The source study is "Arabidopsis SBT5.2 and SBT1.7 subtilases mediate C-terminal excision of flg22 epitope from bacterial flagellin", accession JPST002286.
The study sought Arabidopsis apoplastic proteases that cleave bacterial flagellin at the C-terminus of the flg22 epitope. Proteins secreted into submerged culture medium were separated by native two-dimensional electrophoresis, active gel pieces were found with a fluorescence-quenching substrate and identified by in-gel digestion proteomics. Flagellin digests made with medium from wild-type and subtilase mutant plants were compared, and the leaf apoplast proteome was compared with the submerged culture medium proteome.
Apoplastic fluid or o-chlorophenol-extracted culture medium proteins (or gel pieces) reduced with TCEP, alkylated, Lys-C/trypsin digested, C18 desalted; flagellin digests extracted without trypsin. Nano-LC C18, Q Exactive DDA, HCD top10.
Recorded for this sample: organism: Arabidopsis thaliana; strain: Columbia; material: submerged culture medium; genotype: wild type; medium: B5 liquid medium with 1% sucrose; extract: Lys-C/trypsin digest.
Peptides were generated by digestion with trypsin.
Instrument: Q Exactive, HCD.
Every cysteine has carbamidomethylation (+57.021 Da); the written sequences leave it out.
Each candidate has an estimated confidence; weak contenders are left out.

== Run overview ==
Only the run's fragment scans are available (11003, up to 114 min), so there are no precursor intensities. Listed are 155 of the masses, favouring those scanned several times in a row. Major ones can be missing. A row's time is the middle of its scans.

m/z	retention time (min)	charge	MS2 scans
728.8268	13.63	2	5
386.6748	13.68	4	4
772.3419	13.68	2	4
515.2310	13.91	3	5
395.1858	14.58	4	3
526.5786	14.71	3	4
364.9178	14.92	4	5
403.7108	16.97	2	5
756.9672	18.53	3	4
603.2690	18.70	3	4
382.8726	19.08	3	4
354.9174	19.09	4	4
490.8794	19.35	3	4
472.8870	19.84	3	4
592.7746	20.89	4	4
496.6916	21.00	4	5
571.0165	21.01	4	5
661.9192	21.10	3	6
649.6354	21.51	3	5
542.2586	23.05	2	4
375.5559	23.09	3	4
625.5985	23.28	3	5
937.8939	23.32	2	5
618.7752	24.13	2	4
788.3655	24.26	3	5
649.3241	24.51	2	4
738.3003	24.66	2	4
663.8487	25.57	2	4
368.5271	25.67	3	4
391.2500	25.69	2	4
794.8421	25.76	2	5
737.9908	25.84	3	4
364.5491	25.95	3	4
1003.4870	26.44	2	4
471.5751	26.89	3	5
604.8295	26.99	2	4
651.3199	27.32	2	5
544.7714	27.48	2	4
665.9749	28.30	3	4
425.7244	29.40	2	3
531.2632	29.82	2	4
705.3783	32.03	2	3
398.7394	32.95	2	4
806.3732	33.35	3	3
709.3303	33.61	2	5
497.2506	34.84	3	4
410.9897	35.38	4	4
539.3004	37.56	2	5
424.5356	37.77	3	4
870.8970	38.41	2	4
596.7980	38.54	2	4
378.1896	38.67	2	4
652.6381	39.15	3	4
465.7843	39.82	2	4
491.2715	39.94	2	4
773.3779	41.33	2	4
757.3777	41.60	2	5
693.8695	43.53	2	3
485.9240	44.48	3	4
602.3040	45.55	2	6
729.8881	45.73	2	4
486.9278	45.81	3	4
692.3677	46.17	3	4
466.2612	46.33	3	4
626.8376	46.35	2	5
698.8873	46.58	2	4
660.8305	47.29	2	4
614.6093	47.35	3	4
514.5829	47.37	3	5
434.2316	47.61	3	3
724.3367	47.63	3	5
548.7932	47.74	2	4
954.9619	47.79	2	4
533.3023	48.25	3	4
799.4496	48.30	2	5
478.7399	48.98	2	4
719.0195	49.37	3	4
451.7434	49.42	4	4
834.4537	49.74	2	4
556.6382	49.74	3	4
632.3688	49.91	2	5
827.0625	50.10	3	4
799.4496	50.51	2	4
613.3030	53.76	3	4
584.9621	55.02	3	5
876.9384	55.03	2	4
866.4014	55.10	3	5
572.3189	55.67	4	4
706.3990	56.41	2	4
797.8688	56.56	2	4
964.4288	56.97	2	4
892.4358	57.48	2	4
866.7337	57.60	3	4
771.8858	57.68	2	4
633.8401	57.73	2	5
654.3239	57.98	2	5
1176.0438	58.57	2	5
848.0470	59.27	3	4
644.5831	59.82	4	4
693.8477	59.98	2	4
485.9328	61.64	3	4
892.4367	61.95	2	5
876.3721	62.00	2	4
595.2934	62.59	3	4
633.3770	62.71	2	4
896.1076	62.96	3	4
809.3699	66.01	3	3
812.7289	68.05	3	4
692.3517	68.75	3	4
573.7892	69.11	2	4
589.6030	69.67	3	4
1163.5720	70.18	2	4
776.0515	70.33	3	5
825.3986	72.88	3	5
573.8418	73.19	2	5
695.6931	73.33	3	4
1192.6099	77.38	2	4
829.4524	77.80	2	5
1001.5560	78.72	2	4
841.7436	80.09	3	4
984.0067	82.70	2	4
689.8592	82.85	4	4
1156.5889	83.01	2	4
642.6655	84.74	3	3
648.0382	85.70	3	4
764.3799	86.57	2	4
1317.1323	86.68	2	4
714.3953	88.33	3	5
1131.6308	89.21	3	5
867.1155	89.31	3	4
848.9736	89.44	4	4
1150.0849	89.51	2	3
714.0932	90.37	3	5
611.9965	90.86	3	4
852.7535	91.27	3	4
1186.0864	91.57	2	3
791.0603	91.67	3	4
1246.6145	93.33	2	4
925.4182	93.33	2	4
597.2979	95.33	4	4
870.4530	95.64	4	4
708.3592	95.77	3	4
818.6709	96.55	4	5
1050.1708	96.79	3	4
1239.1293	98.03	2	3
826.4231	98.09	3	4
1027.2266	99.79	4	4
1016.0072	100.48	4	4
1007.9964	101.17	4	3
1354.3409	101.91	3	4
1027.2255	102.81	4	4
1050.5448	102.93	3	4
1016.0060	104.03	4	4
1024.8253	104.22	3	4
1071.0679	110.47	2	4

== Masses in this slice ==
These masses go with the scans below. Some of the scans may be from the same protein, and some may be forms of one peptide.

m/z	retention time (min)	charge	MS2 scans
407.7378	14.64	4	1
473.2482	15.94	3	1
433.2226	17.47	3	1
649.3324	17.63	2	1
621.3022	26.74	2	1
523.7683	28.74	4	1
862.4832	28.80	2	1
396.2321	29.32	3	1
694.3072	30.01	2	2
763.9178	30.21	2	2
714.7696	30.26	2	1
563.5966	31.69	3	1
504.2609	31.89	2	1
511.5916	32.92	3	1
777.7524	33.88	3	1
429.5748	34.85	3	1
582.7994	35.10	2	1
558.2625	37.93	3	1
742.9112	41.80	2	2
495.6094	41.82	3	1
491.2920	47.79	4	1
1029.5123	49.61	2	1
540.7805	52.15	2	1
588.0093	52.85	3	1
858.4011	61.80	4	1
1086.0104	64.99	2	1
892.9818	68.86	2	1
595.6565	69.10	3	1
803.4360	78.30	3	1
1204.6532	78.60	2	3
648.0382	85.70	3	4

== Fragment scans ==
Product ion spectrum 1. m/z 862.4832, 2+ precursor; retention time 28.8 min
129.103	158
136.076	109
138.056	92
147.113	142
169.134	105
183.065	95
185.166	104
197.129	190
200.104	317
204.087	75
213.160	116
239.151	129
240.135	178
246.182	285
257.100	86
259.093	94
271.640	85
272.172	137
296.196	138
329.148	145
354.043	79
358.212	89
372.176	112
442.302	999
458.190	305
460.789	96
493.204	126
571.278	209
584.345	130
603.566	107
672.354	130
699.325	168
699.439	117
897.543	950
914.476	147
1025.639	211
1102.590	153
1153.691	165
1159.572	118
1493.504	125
Peaks accounted for: [(147.113, "y1 +K"), (246.182, "y2 +V"), (442.302, "y4 +PV"), (699.439, "y7 +ASV"), (897.543, "y9 +PT"), (1025.639, "y10 +K"), (1153.691, "y11 +Q"), (200.104, "b2 +AQ"), (329.148, "b3 +E"), (458.190, "b4 +E"), (571.278, "b5 +I"), (699.325, "b6 +Q"), (129.103, "y1-H2O"), (169.134, "internal VP-CO"), (197.129, "internal VP"), (259.093, "internal EE"), (296.196, "internal VPV"), (372.176, "internal EEI")]
Proposed peptides:
1) AQEEIQKPTASVPVVK [firm, 99%]
Protein: Patellin-2 (PATL2, Q56ZI2, Arabidopsis thaliana)

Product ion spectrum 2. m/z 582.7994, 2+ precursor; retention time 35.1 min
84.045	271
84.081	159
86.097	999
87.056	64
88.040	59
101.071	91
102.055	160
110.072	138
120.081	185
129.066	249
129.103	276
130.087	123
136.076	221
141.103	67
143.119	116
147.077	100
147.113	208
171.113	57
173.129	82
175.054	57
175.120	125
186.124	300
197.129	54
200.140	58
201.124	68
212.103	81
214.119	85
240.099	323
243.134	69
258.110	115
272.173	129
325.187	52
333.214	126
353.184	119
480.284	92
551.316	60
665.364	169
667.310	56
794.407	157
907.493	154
Peaks accounted for: [(147.113, "y1 +K"), (333.214, "y3 +SV"), (480.284, "y4 +F"), (551.316, "y5 +A"), (665.364, "y6 +N"), (794.407, "y7 +E"), (907.493, "y8 +L"), (258.110, "b2 +EQ"), (129.103, "y1-H2O"), (130.087, "y1-NH3"), (240.099, "b2-H2O"), (353.184, "b3-H2O"), (667.310, "b6-H2O"), (102.055, "a1"), (243.134, "internal LE"), (84.045, "immonium E-H2O"), (84.081, "immonium K-NH3"), (86.097, "immonium L/I"), (87.056, "immonium N"), (101.071, "immonium Q"), (120.081, "immonium F")]
Proposed peptides:
1) EQLENAFSVK [firm, 99%]
Protein: Xylulose kinase 2 (XK2, Q949W8, Arabidopsis thaliana)

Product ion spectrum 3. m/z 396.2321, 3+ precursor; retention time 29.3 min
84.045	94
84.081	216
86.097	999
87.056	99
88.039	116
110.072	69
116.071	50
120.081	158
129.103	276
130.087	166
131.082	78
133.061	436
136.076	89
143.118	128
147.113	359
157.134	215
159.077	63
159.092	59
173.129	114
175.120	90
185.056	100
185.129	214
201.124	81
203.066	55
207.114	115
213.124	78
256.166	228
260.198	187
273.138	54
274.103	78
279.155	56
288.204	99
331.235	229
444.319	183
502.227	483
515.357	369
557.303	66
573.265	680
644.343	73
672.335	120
Peaks accounted for: [(147.113, "y1 +K"), (260.198, "y2 +L"), (331.235, "y3 +A"), (444.319, "y4 +L"), (515.357, "y5 +A"), (502.227, "b4"), (573.265, "b5 +A"), (672.335, "b6 +V"), (129.103, "y1-H2O"), (130.087, "y1-NH3"), (644.343, "a6"), (157.134, "internal AL-CO"), (185.129, "internal AL"), (256.166, "internal ALA"), (84.045, "immonium E-H2O"), (84.081, "immonium K-NH3"), (86.097, "immonium L/I"), (88.039, "immonium D")]
Proposed peptides:
1) TREDAVALALK [fair, 75%]
2) TREDAVAIALK [speculative, 25%]
The I/L forms fit the peaks equally well.
Protein: Probable beta-D-xylosidase 5 (BXL5, Q9LJN4, Arabidopsis thaliana)

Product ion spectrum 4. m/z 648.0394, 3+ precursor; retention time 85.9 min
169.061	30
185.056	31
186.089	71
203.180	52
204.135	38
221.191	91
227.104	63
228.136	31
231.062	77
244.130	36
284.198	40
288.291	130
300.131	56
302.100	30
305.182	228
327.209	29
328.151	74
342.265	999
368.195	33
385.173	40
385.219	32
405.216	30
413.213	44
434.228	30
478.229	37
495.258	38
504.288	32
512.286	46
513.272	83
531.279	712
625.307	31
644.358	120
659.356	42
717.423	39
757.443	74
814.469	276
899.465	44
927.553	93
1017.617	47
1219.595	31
Peaks accounted for: [(204.135, "y2 +GK"), (305.182, "y3 +T"), (434.228, "y4 +E"), (531.279, "y5 +P"), (644.358, "y6 +I"), (757.443, "y7 +L"), (814.469, "y8 +G"), (927.553, "y9 +L"), (186.089, "b2 +AN"), (300.131, "b3 +N"), (413.213, "b4 +L"), (512.286, "b5 +V"), (659.356, "b6 +F"), (513.272, "y5-H2O"), (169.061, "b2-NH3"), (495.258, "b5-NH3"), (899.465, "b9-NH3"), (385.219, "a4"), (227.104, "internal PE"), (228.136, "internal NL"), (244.130, "internal SGV"), (284.198, "internal LGL"), (328.151, "internal PET"), (385.173, "internal PETG"), (405.216, "internal FLSG")]
Proposed peptides:
1) ANNLVFLSGVLGLIPETGK [firm, 99%]
Protein: Reactive Intermediate Deaminase A, chloroplastic (RIDA, Q94JQ4, Arabidopsis thaliana)

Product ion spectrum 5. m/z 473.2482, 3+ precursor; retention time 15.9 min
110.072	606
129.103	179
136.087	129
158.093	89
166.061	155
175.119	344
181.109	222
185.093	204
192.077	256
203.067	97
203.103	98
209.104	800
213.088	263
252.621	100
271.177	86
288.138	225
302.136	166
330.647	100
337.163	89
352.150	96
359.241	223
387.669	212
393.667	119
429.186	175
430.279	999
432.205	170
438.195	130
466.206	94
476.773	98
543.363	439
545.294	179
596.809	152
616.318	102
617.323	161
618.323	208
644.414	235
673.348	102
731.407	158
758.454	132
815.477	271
Peaks accounted for: [(175.119, "y1 +R"), (359.241, "y3 +AL"), (430.279, "y4 +A"), (543.363, "y5 +L"), (644.414, "y6 +T"), (758.454, "y7 +N"), (815.477, "y8 +G"), (476.773, "y9²⁺ +H"), (209.104, "b2 +AH"), (337.163, "b3 +Q"), (466.206, "b4 +E"), (302.136, "b5²⁺ +H"), (330.647, "b6²⁺ +G"), (387.669, "b7²⁺ +N"), (438.195, "b8²⁺ +T"), (158.093, "y1-NH3"), (271.177, "y2-NH3"), (596.809, "y11-NH3²⁺"), (429.186, "b8-H2O²⁺"), (181.109, "a2"), (110.072, "immonium H")]
Proposed peptides:
1) AHQEHGNTLAALR [firm, 99%]
Protein: Endoglucanase 15 (At2g44570, O80497, Arabidopsis thaliana)

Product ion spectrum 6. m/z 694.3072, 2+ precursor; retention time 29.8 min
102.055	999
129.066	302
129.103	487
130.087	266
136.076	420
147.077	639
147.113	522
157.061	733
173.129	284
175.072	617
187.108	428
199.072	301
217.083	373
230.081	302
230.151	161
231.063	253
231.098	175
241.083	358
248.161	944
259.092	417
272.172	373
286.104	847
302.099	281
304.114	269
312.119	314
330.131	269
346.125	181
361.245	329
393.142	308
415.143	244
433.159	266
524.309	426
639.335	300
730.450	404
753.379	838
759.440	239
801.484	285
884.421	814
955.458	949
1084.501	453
Peaks accounted for: [(147.113, "y1 +K"), (248.161, "y2 +T"), (361.245, "y3 +I"), (524.309, "y4 +Y"), (639.335, "y5 +D"), (753.379, "y6 +N"), (884.421, "y7 +M"), (955.458, "y8 +A"), (1084.501, "y9 +E"), (175.072, "b2 +SS"), (304.114, "b3 +E"), (433.159, "b4 +E"), (129.103, "y1-H2O"), (130.087, "y1-NH3"), (230.151, "y2-H2O"), (157.061, "b2-H2O"), (286.104, "b3-H2O"), (415.143, "b4-H2O"), (147.077, "a2"), (199.072, "internal SE-H2O"), (217.083, "internal SE"), (231.098, "internal EE-CO"), (241.083, "internal EE-H2O"), (259.092, "internal EE"), (312.119, "internal EEA-H2O"), (330.131, "internal EEA"), (346.125, "internal SEE"), (393.142, "internal NDY"), (102.055, "immonium E"), (136.076, "immonium Y")]
Proposed peptides:
1) SSEEAMNDYITK [firm, 99%]
Protein: Acyl-CoA-binding domain-containing protein 6 (ACBP6, P57752, Arabidopsis thaliana)

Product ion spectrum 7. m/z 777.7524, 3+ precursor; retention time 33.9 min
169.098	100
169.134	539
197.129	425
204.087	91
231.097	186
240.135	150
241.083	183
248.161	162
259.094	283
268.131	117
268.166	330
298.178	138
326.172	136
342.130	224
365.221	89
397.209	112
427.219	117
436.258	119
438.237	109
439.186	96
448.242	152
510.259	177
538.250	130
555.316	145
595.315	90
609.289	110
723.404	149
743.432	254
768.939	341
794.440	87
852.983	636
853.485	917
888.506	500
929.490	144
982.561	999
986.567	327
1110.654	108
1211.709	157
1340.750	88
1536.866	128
Peaks accounted for: [(248.161, "y2 +TK"), (448.242, "y4 +AE"), (743.432, "y7 +PVV"), (982.561, "y10 +PAA"), (1110.654, "y11 +K"), (1211.709, "y12 +T"), (1340.750, "y13 +E"), (1536.866, "y15 +PV"), (768.939, "y15²⁺"), (852.983, "y17²⁺ +PA"), (888.506, "y18²⁺ +A"), (986.567, "y20²⁺ +PV"), (259.094, "b2 +EE"), (241.083, "b2-H2O"), (342.130, "b3-H2O"), (439.186, "b4-H2O"), (538.250, "b5-H2O"), (609.289, "b6-H2O"), (231.097, "a2"), (169.098, "internal AP"), (169.134, "internal PV-CO"), (197.129, "internal PV"), (240.135, "internal APA"), (268.166, "internal PVA"), (298.178, "internal TPV"), (326.172, "internal PVE"), (365.221, "internal PVAP"), (397.209, "internal APVE"), (427.219, "internal ETPV"), (436.258, "internal PVAPA"), (555.316, "internal PVETK"), (595.315, "internal PAPVET"), (853.485, "y17²⁺ isotope")]
Proposed peptides:
1) EETPVAPAPVETKPAAPVVAETK [firm, 99%]
Protein: Patellin-2 (PATL2, Q56ZI2, Arabidopsis thaliana)

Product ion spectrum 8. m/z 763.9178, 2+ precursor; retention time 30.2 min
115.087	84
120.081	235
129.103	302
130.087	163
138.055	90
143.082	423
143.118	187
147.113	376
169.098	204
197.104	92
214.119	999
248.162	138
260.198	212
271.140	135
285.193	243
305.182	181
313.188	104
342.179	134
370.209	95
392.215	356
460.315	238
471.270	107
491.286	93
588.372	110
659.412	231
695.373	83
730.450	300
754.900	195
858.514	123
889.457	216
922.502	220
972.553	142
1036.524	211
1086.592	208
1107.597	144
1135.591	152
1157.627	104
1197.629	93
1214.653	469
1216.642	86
Peaks accounted for: [(147.113, "y1 +K"), (260.198, "y2 +L"), (460.315, "y4 +SI"), (588.372, "y5 +Q"), (659.412, "y6 +A"), (730.450, "y7 +A"), (858.514, "y8 +Q"), (972.553, "y9 +N"), (1086.592, "y10 +N"), (1157.627, "y11 +A"), (1214.653, "y12 +G"), (143.082, "b2 +AA"), (214.119, "b3 +A"), (313.188, "b4 +V"), (370.209, "b5 +G"), (129.103, "y1-H2O"), (130.087, "y1-NH3"), (1197.629, "y12-NH3"), (115.087, "a2"), (285.193, "a4"), (271.140, "internal QAA"), (342.179, "internal VGAN")]
Proposed peptides:
1) AAAVGANNQAAQSILK [firm, 99%]
Protein: Proteasome subunit alpha type-4-A (PAC1, O81148, Arabidopsis thaliana) (or a close relative)

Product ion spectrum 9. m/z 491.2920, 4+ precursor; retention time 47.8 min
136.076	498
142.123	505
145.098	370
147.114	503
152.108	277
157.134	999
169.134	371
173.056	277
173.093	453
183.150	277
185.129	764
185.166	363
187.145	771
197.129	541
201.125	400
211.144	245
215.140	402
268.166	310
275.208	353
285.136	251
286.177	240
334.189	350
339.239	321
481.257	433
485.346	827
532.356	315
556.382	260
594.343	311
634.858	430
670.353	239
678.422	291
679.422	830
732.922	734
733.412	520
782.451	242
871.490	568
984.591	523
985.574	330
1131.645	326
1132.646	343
Peaks accounted for: [(147.114, "y1 +K"), (275.208, "y2 +K"), (485.346, "y4 +PI"), (556.382, "y5 +A"), (871.490, "y8 +GEE"), (1131.645, "y10 +FI"), (634.858, "y11²⁺ +H"), (732.922, "y13²⁺ +PV"), (782.451, "y14²⁺ +V"), (215.140, "b2 +LT"), (286.177, "b3 +A"), (197.129, "b2-H2O"), (268.166, "b3-H2O"), (187.145, "a2"), (145.098, "internal TA-CO"), (157.134, "internal AI-CO"), (173.093, "internal TA"), (183.150, "internal PI-CO"), (185.129, "internal AI"), (211.144, "internal PI"), (285.136, "internal HF"), (334.189, "internal PVH"), (339.239, "internal PIK"), (481.257, "internal PVHF"), (594.343, "internal PVHFI"), (1132.646, "y10 isotope")]
Proposed peptides:
1) LTAIVPVHFIGEEAPIKK [firm, 99%]
Protein: Large ribosomal subunit protein bL25 (rplY, Q888C7, Pseudomonas syringae)

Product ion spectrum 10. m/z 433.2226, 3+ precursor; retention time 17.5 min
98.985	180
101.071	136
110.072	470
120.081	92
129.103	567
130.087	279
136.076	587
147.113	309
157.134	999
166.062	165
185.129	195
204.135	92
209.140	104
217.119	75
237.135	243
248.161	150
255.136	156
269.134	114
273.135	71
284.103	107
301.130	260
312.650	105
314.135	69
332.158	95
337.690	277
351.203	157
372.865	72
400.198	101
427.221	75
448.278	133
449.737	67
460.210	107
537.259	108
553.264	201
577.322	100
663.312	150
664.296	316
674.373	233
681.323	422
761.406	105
Peaks accounted for: [(147.113, "y1 +K"), (248.161, "y2 +T"), (448.278, "y4 +SL"), (577.322, "y5 +E"), (674.373, "y6 +P"), (337.690, "y6²⁺"), (761.406, "y7 +S"), (449.737, "y8²⁺ +H"), (301.130, "b2 +YH"), (400.198, "b3 +V"), (537.259, "b4 +H"), (269.134, "b4²⁺"), (312.650, "b5²⁺ +S"), (129.103, "y1-H2O"), (130.087, "y1-NH3"), (460.210, "b8-H2O²⁺"), (273.135, "a2"), (427.221, "p-H2O³⁺"), (209.140, "internal HV-CO"), (237.135, "internal HV"), (314.135, "internal SPE"), (110.072, "immonium H"), (136.076, "immonium Y")]
Proposed peptides:
1) YHVHSPESLTK [firm, 99%]
Protein: Proteasome subunit alpha type-4-A (PAC1, O81148, Arabidopsis thaliana)

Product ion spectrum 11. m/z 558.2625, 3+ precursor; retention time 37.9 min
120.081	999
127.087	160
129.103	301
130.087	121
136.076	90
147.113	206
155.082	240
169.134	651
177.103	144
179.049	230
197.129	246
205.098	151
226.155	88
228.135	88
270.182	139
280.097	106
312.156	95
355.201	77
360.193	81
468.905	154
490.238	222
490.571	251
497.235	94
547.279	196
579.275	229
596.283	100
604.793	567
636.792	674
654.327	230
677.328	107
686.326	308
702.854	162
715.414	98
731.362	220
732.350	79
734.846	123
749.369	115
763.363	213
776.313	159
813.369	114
Peaks accounted for: [(147.113, "y1 +K"), (813.369, "y7"), (579.275, "y10²⁺ +TSR"), (636.792, "y11²⁺ +D"), (686.326, "y12²⁺ +V"), (734.846, "y13²⁺ +P"), (490.238, "y13³⁺"), (763.363, "y14²⁺ +G"), (205.098, "b2 +FG"), (129.103, "y1-H2O"), (130.087, "y1-NH3"), (749.369, "y7-CH4SO"), (547.279, "y10-CH4SO²⁺"), (604.793, "y11-CH4SO²⁺"), (654.327, "y12-CH4SO²⁺"), (702.854, "y13-CH4SO²⁺"), (731.362, "y14-CH4SO²⁺"), (177.103, "a2"), (312.156, "internal PVD"), (120.081, "immonium F"), (490.571, "y13³⁺ isotope")]
Proposed peptides:
1) FGPVDTSRPGM[Oxidation]FSMK [tentative, 55%]
2) FGPVDTSRPGMFSM[Oxidation]K [speculative, 35%]
Same sequence; the site is what is uncertain.
Protein: Acyl-CoA-binding domain-containing protein 6 (ACBP6, P57752, Arabidopsis thaliana)

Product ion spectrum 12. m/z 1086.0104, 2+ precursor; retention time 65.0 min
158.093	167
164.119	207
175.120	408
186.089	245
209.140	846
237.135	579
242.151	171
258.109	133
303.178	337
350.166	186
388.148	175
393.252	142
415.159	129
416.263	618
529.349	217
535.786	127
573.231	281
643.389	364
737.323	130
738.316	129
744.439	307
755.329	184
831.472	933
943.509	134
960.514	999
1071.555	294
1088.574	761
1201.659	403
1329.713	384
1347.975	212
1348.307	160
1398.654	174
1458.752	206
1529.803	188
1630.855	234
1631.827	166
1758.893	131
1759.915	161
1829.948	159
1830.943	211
Peaks accounted for: nothing assigned
Proposed peptides: unknown

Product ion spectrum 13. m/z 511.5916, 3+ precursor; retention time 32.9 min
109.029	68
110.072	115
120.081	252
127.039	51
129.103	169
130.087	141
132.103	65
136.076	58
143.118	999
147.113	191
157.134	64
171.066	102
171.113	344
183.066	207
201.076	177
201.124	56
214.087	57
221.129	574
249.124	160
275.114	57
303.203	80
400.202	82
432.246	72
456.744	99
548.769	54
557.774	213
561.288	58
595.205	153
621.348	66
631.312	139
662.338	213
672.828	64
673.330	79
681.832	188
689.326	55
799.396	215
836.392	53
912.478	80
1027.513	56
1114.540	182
Peaks accounted for: [(147.113, "y1 +K"), (303.203, "y3 +GV"), (432.246, "y4 +E"), (561.288, "y5 +E"), (662.338, "y6 +T"), (799.396, "y7 +H"), (400.202, "y7²⁺"), (912.478, "y8 +L"), (456.744, "y8²⁺"), (1027.513, "y9 +D"), (1114.540, "y10 +S"), (557.774, "y10²⁺"), (631.312, "y11²⁺ +F"), (681.832, "y12²⁺ +T"), (171.113, "b2 +AV"), (129.103, "y1-H2O"), (130.087, "y1-NH3"), (548.769, "y10-H2O²⁺"), (672.828, "y12-H2O²⁺"), (143.118, "a2"), (201.124, "internal VT"), (221.129, "internal TF-CO"), (249.124, "internal TF"), (110.072, "immonium H"), (120.081, "immonium F"), (673.330, "y12-H2O²⁺ isotope")]
Proposed peptides:
1) AVTFSDLHTEEGVK [firm, 99%]
Protein: Elongation factor 1-beta 2 (At5g19510, Q9SCX3, Arabidopsis thaliana)

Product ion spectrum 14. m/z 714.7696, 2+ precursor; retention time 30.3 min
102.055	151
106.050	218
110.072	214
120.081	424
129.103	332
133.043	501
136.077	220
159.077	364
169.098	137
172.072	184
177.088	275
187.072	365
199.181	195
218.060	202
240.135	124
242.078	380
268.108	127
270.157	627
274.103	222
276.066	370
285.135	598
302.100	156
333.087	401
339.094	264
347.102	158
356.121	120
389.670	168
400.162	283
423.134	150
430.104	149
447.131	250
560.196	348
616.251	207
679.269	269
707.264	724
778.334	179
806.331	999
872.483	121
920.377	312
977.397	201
Peaks accounted for: [(218.060, "b2 +CG"), (333.087, "b3 +D"), (129.103, "y1-H2O"), (920.377, "y7-H2O"), (977.397, "y8-H2O"), (133.043, "a1"), (110.072, "immonium H"), (120.081, "immonium F")]
Proposed peptides:
1) CGDTGHDMFTCK [tentative, 60%]
2) other [tentative, 40%]
Protein: ATP-dependent RNA helicase glh-1-like isoform X1 (LOC104240272, A0A1U7XR54, Nicotiana sylvestris), if the peptide is right

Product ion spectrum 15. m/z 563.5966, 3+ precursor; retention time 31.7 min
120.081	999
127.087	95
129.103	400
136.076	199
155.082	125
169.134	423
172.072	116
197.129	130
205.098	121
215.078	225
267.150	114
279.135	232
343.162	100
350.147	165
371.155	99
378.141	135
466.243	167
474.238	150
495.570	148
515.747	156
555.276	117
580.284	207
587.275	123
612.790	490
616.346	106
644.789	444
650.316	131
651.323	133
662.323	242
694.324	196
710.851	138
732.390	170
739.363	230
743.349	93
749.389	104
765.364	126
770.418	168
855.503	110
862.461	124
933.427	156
Peaks accounted for: [(587.275, "y10²⁺"), (644.789, "y11²⁺ +D"), (694.324, "y12²⁺ +V"), (495.570, "y13³⁺ +P"), (205.098, "b2 +FG"), (129.103, "y1-H2O"), (765.364, "y7-CH4SO"), (555.276, "y10-CH4SO²⁺"), (612.790, "y11-CH4SO²⁺"), (662.323, "y12-CH4SO²⁺"), (120.081, "immonium F")]
Proposed peptides:
1) FGPVDTSRPGM[Oxidation]FSM[Oxidation]K [good, 90%]
Protein: Acyl-CoA-binding domain-containing protein 6 (ACBP6, P57752, Arabidopsis thaliana)

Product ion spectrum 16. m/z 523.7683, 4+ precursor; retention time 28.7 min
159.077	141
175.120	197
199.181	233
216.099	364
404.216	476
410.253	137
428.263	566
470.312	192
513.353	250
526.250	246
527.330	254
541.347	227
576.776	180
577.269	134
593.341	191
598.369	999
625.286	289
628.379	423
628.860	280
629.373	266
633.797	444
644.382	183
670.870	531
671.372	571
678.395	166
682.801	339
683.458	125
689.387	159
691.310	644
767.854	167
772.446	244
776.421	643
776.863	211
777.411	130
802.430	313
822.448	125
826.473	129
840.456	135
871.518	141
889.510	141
Peaks accounted for: [(175.120, "y1 +R"), (404.216, "y6²⁺"), (526.250, "y8²⁺ +ED"), (576.776, "y9²⁺ +T"), (633.797, "y10²⁺ +N"), (691.310, "y11²⁺ +D"), (428.263, "b4"), (541.347, "b5 +I"), (598.369, "b6 +G"), (826.473, "b8 +LD"), (625.286, "y10-NH3²⁺"), (682.801, "y11-NH3²⁺"), (767.854, "y13-NH3²⁺"), (410.253, "b4-H2O"), (513.353, "a5"), (159.077, "internal AS"), (216.099, "internal NT")]
Proposed peptides:
1) RLASIGLDNTEDNRQAYR [firm, 99%]
Protein: Fructose-bisphosphate aldolase 3, chloroplastic (FBA3, Q9ZU52, Arabidopsis thaliana)

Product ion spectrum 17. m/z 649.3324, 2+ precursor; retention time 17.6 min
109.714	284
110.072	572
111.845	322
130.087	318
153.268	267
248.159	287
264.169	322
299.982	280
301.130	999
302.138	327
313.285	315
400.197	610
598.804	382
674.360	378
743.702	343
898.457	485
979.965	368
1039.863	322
The same neutral mass as scan 10, in a different charge state and at about the same time. The peaks in common include that scan's b2, b3, y2 and y6.
Peaks accounted for: [(248.159, "y2 +TK"), (674.360, "y6"), (898.457, "y8 +HS"), (301.130, "b2 +YH"), (400.197, "b3 +V"), (130.087, "y1-NH3"), (110.072, "immonium H")]
Proposed peptides:
1) YHVHSPESLTK [good, 90%]
Protein: Proteasome subunit alpha type-4-A (PAC1, O81148, Arabidopsis thaliana)

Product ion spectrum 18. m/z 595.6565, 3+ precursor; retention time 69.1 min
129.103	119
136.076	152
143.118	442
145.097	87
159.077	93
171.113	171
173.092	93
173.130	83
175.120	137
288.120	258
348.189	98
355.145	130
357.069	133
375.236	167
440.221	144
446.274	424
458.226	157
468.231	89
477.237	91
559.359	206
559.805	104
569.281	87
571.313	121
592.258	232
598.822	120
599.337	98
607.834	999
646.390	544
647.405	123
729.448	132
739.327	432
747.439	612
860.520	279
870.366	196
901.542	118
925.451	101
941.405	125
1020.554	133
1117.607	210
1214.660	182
Peaks accounted for: [(175.120, "y1 +R"), (375.236, "y3 +SL"), (446.274, "y4 +A"), (559.359, "y5 +L"), (646.390, "y6 +S"), (747.439, "y7 +T"), (860.520, "y8 +I"), (1020.554, "y9 +C"), (1117.607, "y10 +P"), (1214.660, "y11 +P"), (607.834, "y11²⁺"), (171.113, "b2 +GI"), (458.226, "b5 +TGE"), (571.313, "b6 +I"), (925.451, "b9 +PPC"), (143.118, "a2"), (159.077, "internal TG"), (288.120, "internal TGE"), (355.145, "internal PPC"), (468.231, "internal IPPC"), (569.281, "internal PPCIT")]
Proposed peptides:
1) GITGEIPPCITSLASLR [firm, 99%]
Protein: DNA damage-repair/toleration protein DRT100 (DRT100, Q00874, Arabidopsis thaliana)

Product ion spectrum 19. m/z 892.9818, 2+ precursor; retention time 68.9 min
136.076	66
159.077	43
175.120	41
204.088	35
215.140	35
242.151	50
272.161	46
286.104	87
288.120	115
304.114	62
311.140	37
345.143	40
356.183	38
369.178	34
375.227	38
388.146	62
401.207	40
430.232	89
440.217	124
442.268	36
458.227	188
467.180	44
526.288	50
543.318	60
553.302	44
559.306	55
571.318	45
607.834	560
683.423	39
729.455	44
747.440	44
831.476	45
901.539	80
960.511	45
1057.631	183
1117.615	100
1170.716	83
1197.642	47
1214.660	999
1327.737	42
The same neutral mass as scan 18, at another charge and at about the same time. Shared peaks include that scan's b5, b6, y1, y7, y10, y11 and y11²⁺.
Peaks accounted for: [(175.120, "y1 +R"), (747.440, "y7"), (1117.615, "y10 +PCI"), (559.306, "y10²⁺"), (1214.660, "y11 +P"), (607.834, "y11²⁺"), (1327.737, "y12 +I"), (272.161, "b3 +GIT"), (458.227, "b5 +GE"), (571.318, "b6 +I"), (1197.642, "y11-NH3"), (440.217, "b5-H2O"), (553.302, "b6-H2O"), (430.232, "a5"), (543.318, "a6"), (159.077, "internal TG"), (215.140, "internal IT"), (288.120, "internal TGE"), (401.207, "internal ITGE")]
Proposed peptides:
1) GITGEIPPCITSLASLR [good, 90%]
Protein: DNA damage-repair/toleration protein DRT100 (DRT100, Q00874, Arabidopsis thaliana)
Apparently also in the isolation window: SSEYFIGVTAIQIVEK (2+, m/z 892.48): b3 304.114, y3 375.227, b4 467.180, y6 729.455, y8 901.539, y10 1057.631, y11 1170.716

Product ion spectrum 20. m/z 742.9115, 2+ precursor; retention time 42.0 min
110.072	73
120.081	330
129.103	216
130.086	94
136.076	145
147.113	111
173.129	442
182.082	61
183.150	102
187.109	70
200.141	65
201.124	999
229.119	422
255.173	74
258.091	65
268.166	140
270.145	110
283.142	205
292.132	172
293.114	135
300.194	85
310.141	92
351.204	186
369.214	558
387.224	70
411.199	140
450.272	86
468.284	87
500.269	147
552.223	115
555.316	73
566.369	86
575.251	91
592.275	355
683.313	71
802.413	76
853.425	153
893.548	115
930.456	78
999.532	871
Peaks accounted for: [(147.113, "y1 +K"), (999.532, "y10"), (500.269, "y10²⁺"), (201.124, "b2 +TV"), (300.194, "b3 +V"), (387.224, "b4 +S"), (129.103, "y1-H2O"), (130.086, "y1-NH3"), (369.214, "b4-H2O"), (468.284, "b5-H2O"), (173.129, "a2"), (187.109, "internal VS"), (258.091, "internal PC")]
Proposed peptides:
1) TVVSVPCGPSALAVK [good, 90%]
Protein: Fructose-bisphosphate aldolase 3, chloroplastic (FBA3, Q9ZU52, Arabidopsis thaliana)

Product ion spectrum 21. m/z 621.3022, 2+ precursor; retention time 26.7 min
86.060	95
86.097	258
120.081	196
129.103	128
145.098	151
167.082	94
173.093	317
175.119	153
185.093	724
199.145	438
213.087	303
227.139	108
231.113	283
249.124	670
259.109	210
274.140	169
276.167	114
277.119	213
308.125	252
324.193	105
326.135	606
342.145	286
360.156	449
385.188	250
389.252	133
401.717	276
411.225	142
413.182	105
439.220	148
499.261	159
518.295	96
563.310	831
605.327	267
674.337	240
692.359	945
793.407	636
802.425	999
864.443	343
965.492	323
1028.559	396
Peaks accounted for: nothing assigned
Proposed peptides: no reliable match

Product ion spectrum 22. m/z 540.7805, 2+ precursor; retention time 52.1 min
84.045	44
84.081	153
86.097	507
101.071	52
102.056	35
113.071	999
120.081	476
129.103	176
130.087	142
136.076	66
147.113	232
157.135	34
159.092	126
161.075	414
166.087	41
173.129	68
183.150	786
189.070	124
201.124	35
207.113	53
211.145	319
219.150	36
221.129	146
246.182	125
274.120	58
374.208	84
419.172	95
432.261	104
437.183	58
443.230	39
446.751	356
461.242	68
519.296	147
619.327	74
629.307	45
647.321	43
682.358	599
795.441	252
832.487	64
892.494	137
Peaks accounted for: [(147.113, "y1 +K"), (246.182, "y2 +V"), (432.261, "y3 +W"), (519.296, "y4 +S"), (682.358, "y5 +Y"), (795.441, "y6 +L"), (892.494, "y7 +P"), (446.751, "y7²⁺"), (189.070, "b2 +GM"), (129.103, "y1-H2O"), (130.087, "y1-NH3"), (161.075, "a2"), (183.150, "internal PL-CO"), (211.145, "internal PL"), (274.120, "internal SW"), (374.208, "internal PLY"), (419.172, "internal YSW-H2O"), (437.183, "internal YSW"), (461.242, "internal PLYS"), (647.321, "internal PLYSW"), (84.081, "immonium K-NH3"), (86.097, "immonium L/I"), (136.076, "immonium Y"), (159.092, "immonium W")]
Proposed peptides:
1) GMPLYSWVK [firm, 99%]
Protein: Lipoprotein (PSPTO_4610, Q87WE1, Pseudomonas syringae)

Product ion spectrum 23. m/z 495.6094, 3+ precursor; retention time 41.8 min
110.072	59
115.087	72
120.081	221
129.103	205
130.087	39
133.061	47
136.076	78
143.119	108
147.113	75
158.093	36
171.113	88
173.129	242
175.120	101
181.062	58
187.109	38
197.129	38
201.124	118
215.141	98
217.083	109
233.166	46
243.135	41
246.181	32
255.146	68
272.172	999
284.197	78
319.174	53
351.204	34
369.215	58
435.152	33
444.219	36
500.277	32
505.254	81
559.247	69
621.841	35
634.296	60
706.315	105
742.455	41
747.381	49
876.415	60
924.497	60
Same neutral mass as scan 20, in a different charge state and at about the same time. Recurring here: scan 20's b2, y1 and y10²⁺.
Peaks accounted for: [(147.113, "y1 +K"), (246.181, "y2 +V"), (742.455, "y8"), (500.277, "y10²⁺ +PC"), (201.124, "b2 +TV"), (129.103, "y1-H2O"), (130.087, "y1-NH3"), (369.215, "b4-H2O"), (173.129, "a2")]
Proposed peptides:
1) TVVSVPCGPSALAVK [good, 90%]
Protein: Fructose-bisphosphate aldolase 3, chloroplastic (FBA3, Q9ZU52, Arabidopsis thaliana)

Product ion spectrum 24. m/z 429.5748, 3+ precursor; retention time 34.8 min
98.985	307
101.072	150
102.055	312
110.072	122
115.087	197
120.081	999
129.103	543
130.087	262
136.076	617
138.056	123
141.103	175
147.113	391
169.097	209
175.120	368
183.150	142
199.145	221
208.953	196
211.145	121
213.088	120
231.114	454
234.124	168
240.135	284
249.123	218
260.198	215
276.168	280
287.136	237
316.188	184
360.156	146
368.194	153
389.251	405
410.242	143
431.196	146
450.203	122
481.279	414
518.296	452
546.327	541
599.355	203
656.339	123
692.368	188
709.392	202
Peaks accounted for: [(147.113, "y1 +K"), (260.198, "y2 +I"), (546.327, "y5 +SQA"), (709.392, "y6 +Y"), (169.097, "b2 +AP"), (240.135, "b3 +A"), (481.279, "b6 +ALG"), (129.103, "y1-H2O"), (130.087, "y1-NH3"), (692.368, "y6-NH3"), (141.103, "a2"), (287.136, "internal SQA"), (410.242, "internal PAALG"), (450.203, "internal YSQA"), (101.072, "immonium Q"), (136.076, "immonium Y")]
Proposed peptides:
1) APAALGPYSQAIK [good, 95%]
Protein: Reactive Intermediate Deaminase A, chloroplastic (RIDA, Q94JQ4, Arabidopsis thaliana)

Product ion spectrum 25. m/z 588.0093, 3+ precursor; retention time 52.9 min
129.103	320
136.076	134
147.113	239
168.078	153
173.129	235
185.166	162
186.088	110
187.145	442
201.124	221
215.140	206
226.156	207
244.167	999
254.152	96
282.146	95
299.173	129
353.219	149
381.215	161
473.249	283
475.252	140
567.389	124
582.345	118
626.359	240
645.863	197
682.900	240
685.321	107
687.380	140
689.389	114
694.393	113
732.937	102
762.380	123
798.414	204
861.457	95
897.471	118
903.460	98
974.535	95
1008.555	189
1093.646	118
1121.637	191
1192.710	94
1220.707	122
Peaks accounted for: [(147.113, "y1 +K"), (244.167, "y2 +P"), (567.389, "y5 +LPL"), (626.359, "y11²⁺"), (682.900, "y12²⁺ +L"), (186.088, "b2 +QG"), (299.173, "b3 +I"), (129.103, "y1-H2O"), (226.156, "y2-H2O"), (168.078, "b2-H2O"), (282.146, "b3-NH3"), (381.215, "b4-NH3"), (645.863, "b12-H2O²⁺"), (694.393, "b13-H2O²⁺"), (582.345, "p-NH3³⁺")]
Proposed peptides:
1) QGIVLLENRGDLPLPK [good, 90%]
Protein: Probable beta-D-xylosidase 5 (BXL5, Q9LJN4, Arabidopsis thaliana)

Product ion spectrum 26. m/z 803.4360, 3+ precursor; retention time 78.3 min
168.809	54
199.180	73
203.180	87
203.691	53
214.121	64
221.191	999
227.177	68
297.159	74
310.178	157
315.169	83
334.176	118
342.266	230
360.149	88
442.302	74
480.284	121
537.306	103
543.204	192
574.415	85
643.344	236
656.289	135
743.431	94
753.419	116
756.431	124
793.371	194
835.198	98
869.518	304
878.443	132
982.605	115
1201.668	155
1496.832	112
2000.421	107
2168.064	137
Peaks accounted for: [(310.178, "y2 +YK"), (480.284, "y4 +GL"), (643.344, "y5 +Y"), (756.431, "y6 +L"), (869.518, "y7 +I"), (982.605, "y8 +L"), (214.121, "b2 +VN"), (315.169, "b3 +T"), (297.159, "b3-H2O"), (753.419, "b7-H2O"), (334.176, "internal LYG"), (543.204, "internal PSNED"), (656.289, "internal PSNEDL")]
Proposed peptides:
1) VNTLTELPSNEDLLILYGLYK [good, 90%]
Protein: Acyl-CoA-binding domain-containing protein 6 (ACBP6, P57752, Arabidopsis thaliana)

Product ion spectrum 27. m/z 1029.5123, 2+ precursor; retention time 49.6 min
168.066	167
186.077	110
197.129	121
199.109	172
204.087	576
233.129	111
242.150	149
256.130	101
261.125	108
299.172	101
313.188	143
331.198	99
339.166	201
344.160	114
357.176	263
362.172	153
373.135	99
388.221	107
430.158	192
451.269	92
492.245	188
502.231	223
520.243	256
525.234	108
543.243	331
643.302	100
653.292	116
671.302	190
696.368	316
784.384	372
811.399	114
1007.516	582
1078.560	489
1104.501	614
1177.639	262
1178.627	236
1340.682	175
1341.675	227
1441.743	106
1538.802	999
Peaks accounted for: [(696.368, "y6"), (811.399, "y7 +D"), (1007.516, "y9 +PV"), (1078.560, "y10 +A"), (1177.639, "y11 +V"), (1340.682, "y12 +Y"), (1441.743, "y13 +T"), (1538.802, "y14 +P"), (261.125, "b2 +YP"), (362.172, "b3 +T"), (520.243, "b5 +GT"), (344.160, "b3-H2O"), (502.231, "b5-H2O"), (233.129, "a2"), (492.245, "a5"), (197.129, "internal PV"), (199.109, "internal PT"), (256.130, "internal PTG"), (357.176, "internal PTGT"), (1341.675, "y12 isotope")]
Proposed peptides:
1) YPTGTPTYVAPVDVYSTAR [firm, 99%]
Protein: Receptor-like protein kinase FERONIA (FER, Q9SCZ4, Arabidopsis thaliana)

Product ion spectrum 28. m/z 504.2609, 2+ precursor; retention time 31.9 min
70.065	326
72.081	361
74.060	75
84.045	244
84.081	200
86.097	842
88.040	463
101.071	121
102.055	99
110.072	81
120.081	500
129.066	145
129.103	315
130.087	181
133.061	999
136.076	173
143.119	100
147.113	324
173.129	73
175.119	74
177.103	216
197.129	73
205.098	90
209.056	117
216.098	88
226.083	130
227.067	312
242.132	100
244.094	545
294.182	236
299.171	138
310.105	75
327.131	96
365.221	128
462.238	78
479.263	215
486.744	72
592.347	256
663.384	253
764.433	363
Peaks accounted for: [(147.113, "y1 +K"), (294.182, "y2 +F"), (365.221, "y3 +A"), (479.263, "y4 +N"), (592.347, "y5 +L"), (663.384, "y6 +A"), (764.433, "y7 +T"), (244.094, "b2 +DQ"), (129.103, "y1-H2O"), (130.087, "y1-NH3"), (462.238, "y4-NH3"), (226.083, "b2-H2O"), (227.067, "b2-NH3"), (327.131, "b3-H2O"), (88.040, "a1"), (216.098, "a2"), (299.171, "internal ALN"), (74.060, "immonium T"), (84.045, "immonium Q-NH3"), (84.081, "immonium K-NH3"), (86.097, "immonium L/I"), (101.071, "immonium Q"), (120.081, "immonium F")]
Proposed peptides:
1) DQTALNAFK [firm, 99%]
Protein: DNA damage-repair/toleration protein DRT100 (DRT100, Q00874, Arabidopsis thaliana)

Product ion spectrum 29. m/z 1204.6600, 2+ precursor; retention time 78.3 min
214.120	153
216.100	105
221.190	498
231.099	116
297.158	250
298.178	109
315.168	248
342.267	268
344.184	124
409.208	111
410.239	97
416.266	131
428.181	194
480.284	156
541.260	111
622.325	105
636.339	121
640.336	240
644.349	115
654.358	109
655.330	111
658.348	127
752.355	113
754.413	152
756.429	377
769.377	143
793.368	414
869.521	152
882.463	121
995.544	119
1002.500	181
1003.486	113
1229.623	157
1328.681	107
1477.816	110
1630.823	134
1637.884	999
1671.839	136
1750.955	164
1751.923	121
The same neutral mass as scan 26, at another charge and at about the same time. Shared peaks include scan 26's b2, b3, y4, y6 and y7.
Peaks accounted for: [(480.284, "y4"), (756.429, "y6 +LY"), (869.521, "y7 +I"), (1637.884, "y14"), (1750.955, "y15 +L"), (214.120, "b2 +VN"), (315.168, "b3 +T"), (658.348, "b6 +LTE"), (297.158, "b3-H2O"), (410.239, "b4-H2O"), (640.336, "b6-H2O"), (754.413, "b7-NH3"), (216.100, "internal NT"), (231.099, "internal TE"), (298.178, "internal LPS"), (344.184, "internal LTE"), (428.181, "internal PSNE")]
Proposed peptides:
1) VNTLTELPSNEDLLILYGLYK [good, 90%]
Protein: Acyl-CoA-binding domain-containing protein 6 (ACBP6, P57752, Arabidopsis thaliana)

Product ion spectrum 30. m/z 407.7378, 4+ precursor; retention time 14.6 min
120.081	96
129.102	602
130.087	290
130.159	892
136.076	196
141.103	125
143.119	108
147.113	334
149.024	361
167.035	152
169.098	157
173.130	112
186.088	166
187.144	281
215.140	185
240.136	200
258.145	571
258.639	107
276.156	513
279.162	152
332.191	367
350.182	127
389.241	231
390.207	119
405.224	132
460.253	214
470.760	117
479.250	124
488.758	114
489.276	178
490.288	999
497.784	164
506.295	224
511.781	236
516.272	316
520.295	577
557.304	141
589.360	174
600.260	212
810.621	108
Peaks accounted for: [(147.113, "y1 +K"), (276.156, "y2 +E"), (389.241, "y3 +I"), (490.288, "y4 +T"), (589.360, "y5 +V"), (129.102, "b2²⁺ +KK"), (258.145, "b4²⁺ +EE"), (470.760, "b8²⁺"), (520.295, "b9²⁺ +V"), (130.087, "y1-NH3"), (511.781, "b9-NH3²⁺"), (141.103, "internal PA-CO"), (169.098, "internal PA"), (187.144, "internal TI-CO"), (215.140, "internal TI")]
Proposed peptides:
1) KKEEEKPAVVTIEK [firm, 99%]
Protein: Patellin-2 (PATL2, Q56ZI2, Arabidopsis thaliana)

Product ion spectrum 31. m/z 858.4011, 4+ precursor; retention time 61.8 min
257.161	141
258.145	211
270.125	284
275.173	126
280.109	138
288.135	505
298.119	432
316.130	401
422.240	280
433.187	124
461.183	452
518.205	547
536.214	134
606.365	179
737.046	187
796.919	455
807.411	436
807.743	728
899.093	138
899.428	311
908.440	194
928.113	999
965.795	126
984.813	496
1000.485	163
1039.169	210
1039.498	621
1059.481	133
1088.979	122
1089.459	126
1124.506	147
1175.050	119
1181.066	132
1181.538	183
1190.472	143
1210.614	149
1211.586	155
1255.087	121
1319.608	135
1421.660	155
Peaks accounted for: [(275.173, "y2 +QK"), (422.240, "y3 +F"), (606.365, "y5 +AI"), (796.919, "y14²⁺"), (1210.614, "y22²⁺"), (807.411, "y22³⁺"), (899.093, "y24³⁺ +CD"), (928.113, "y25³⁺ +S"), (965.795, "y26³⁺ +I"), (984.813, "y27³⁺ +G"), (1039.169, "y28³⁺ +Y"), (316.130, "b2 +EW"), (536.214, "b4 +YG"), (257.161, "y2-H2O"), (258.145, "y2-NH3"), (298.119, "b2-H2O"), (461.183, "b3-H2O"), (518.205, "b4-H2O"), (288.135, "a2"), (807.743, "y22³⁺ isotope"), (899.428, "y24³⁺ isotope"), (1039.498, "y28³⁺ isotope")]
Proposed peptides:
1) EWYGISCDPDSGRVTDISLRGESEDAIFQK [good, 90%]
Protein: DNA damage-repair/toleration protein DRT100 (DRT100, Q00874, Arabidopsis thaliana)

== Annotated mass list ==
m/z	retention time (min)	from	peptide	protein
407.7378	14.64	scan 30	KKEEEKPAVVTIEK	PATL2
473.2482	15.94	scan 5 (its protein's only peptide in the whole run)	AHQEHGNTLAALR	At2g44570 (rests on one peptide)
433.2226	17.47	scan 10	YHVHSPESLTK	PAC1
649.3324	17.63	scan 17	YHVHSPESLTK	PAC1
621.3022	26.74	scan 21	no label	-
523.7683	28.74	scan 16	RLASIGLDNTEDNRQAYR	FBA3
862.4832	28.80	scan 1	AQEEIQKPTASVPVVK	PATL2
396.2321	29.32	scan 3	TREDAVALALK (I or L uncertain)	BXL5
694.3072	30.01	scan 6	SSEEAMNDYITK	ACBP6
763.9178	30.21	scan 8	AAAVGANNQAAQSILK	PAC1 (or a close relative)
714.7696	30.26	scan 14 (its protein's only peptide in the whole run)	CGDTGHDMFTCK (uncertain)	ATP-dependent RNA helicase glh-1-like isoform X1 (A0A1U7XR54), if the peptide is right (rests on one peptide)
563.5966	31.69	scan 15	FGPVDTSRPGM[Oxidation]FSM[Oxidation]K	ACBP6
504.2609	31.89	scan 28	DQTALNAFK	DRT100
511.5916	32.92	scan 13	AVTFSDLHTEEGVK	At5g19510
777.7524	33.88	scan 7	EETPVAPAPVETKPAAPVVAETK	PATL2
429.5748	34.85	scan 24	APAALGPYSQAIK	RIDA
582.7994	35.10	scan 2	EQLENAFSVK	XK2
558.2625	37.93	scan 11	FGPVDTSRPGM[Oxidation]FSMK (site uncertain)	ACBP6
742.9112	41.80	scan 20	TVVSVPCGPSALAVK	FBA3
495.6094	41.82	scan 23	TVVSVPCGPSALAVK	FBA3
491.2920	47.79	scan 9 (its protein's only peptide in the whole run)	LTAIVPVHFIGEEAPIKK	rplY (rests on one peptide)
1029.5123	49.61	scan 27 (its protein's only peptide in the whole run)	YPTGTPTYVAPVDVYSTAR	FER (rests on one peptide)
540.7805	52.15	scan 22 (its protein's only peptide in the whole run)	GMPLYSWVK	Lipoprotein (Q87WE1) (rests on one peptide)
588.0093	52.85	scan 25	QGIVLLENRGDLPLPK	BXL5
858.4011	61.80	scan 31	EWYGISCDPDSGRVTDISLRGESEDAIFQK	DRT100
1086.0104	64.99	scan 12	no label	-
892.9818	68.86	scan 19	GITGEIPPCITSLASLR	DRT100
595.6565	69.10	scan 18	GITGEIPPCITSLASLR	DRT100
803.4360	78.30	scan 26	VNTLTELPSNEDLLILYGLYK	ACBP6
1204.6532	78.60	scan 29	VNTLTELPSNEDLLILYGLYK	ACBP6
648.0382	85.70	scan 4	ANNLVFLSGVLGLIPETGK	RIDA

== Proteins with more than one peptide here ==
- Scans 1, 7 and 30: 3 peptides of Patellin-2 (PATL2, Q56ZI2, Arabidopsis thaliana). These scans cover residues 2-17, 188-210 and 301-314 of its 683 residues.
- Scans 3 and 25: 2 peptides of Probable beta-D-xylosidase 5 (BXL5, Q9LJN4, Arabidopsis thaliana). These scans cover residues 307-317 and 395-410 of its 781 residues.
- Scans 4 and 24: 2 peptides of Reactive Intermediate Deaminase A, chloroplastic (RIDA, Q94JQ4, Arabidopsis thaliana). These scans cover residues 72-103 of its 187 residues.
- Scans 6, 11, 15, 26 and 29: 3 peptides of Acyl-CoA-binding domain-containing protein 6 (ACBP6, P57752, Arabidopsis thaliana). These scans cover residues 14-34, 38-52 and 67-78 of its 92 residues.
- Scans 8, 10 and 17: 2 peptides of Proteasome subunit alpha type-4-A (PAC1, O81148, Arabidopsis thaliana). These scans cover residues 161-176 and 225-235 of its 250 residues. 1 of the peptides could also come from a close relative.
- Scans 16, 20 and 23: 2 peptides of Fructose-bisphosphate aldolase 3, chloroplastic (FBA3, Q9ZU52, Arabidopsis thaliana). These scans cover residues 75-92 and 181-195 of its 391 residues.
- Scans 18, 19, 28 and 31: 3 peptides of DNA damage-repair/toleration protein DRT100 (DRT100, Q00874, Arabidopsis thaliana). These scans cover residues 31-39, 62-91 and 122-138 of its 372 residues.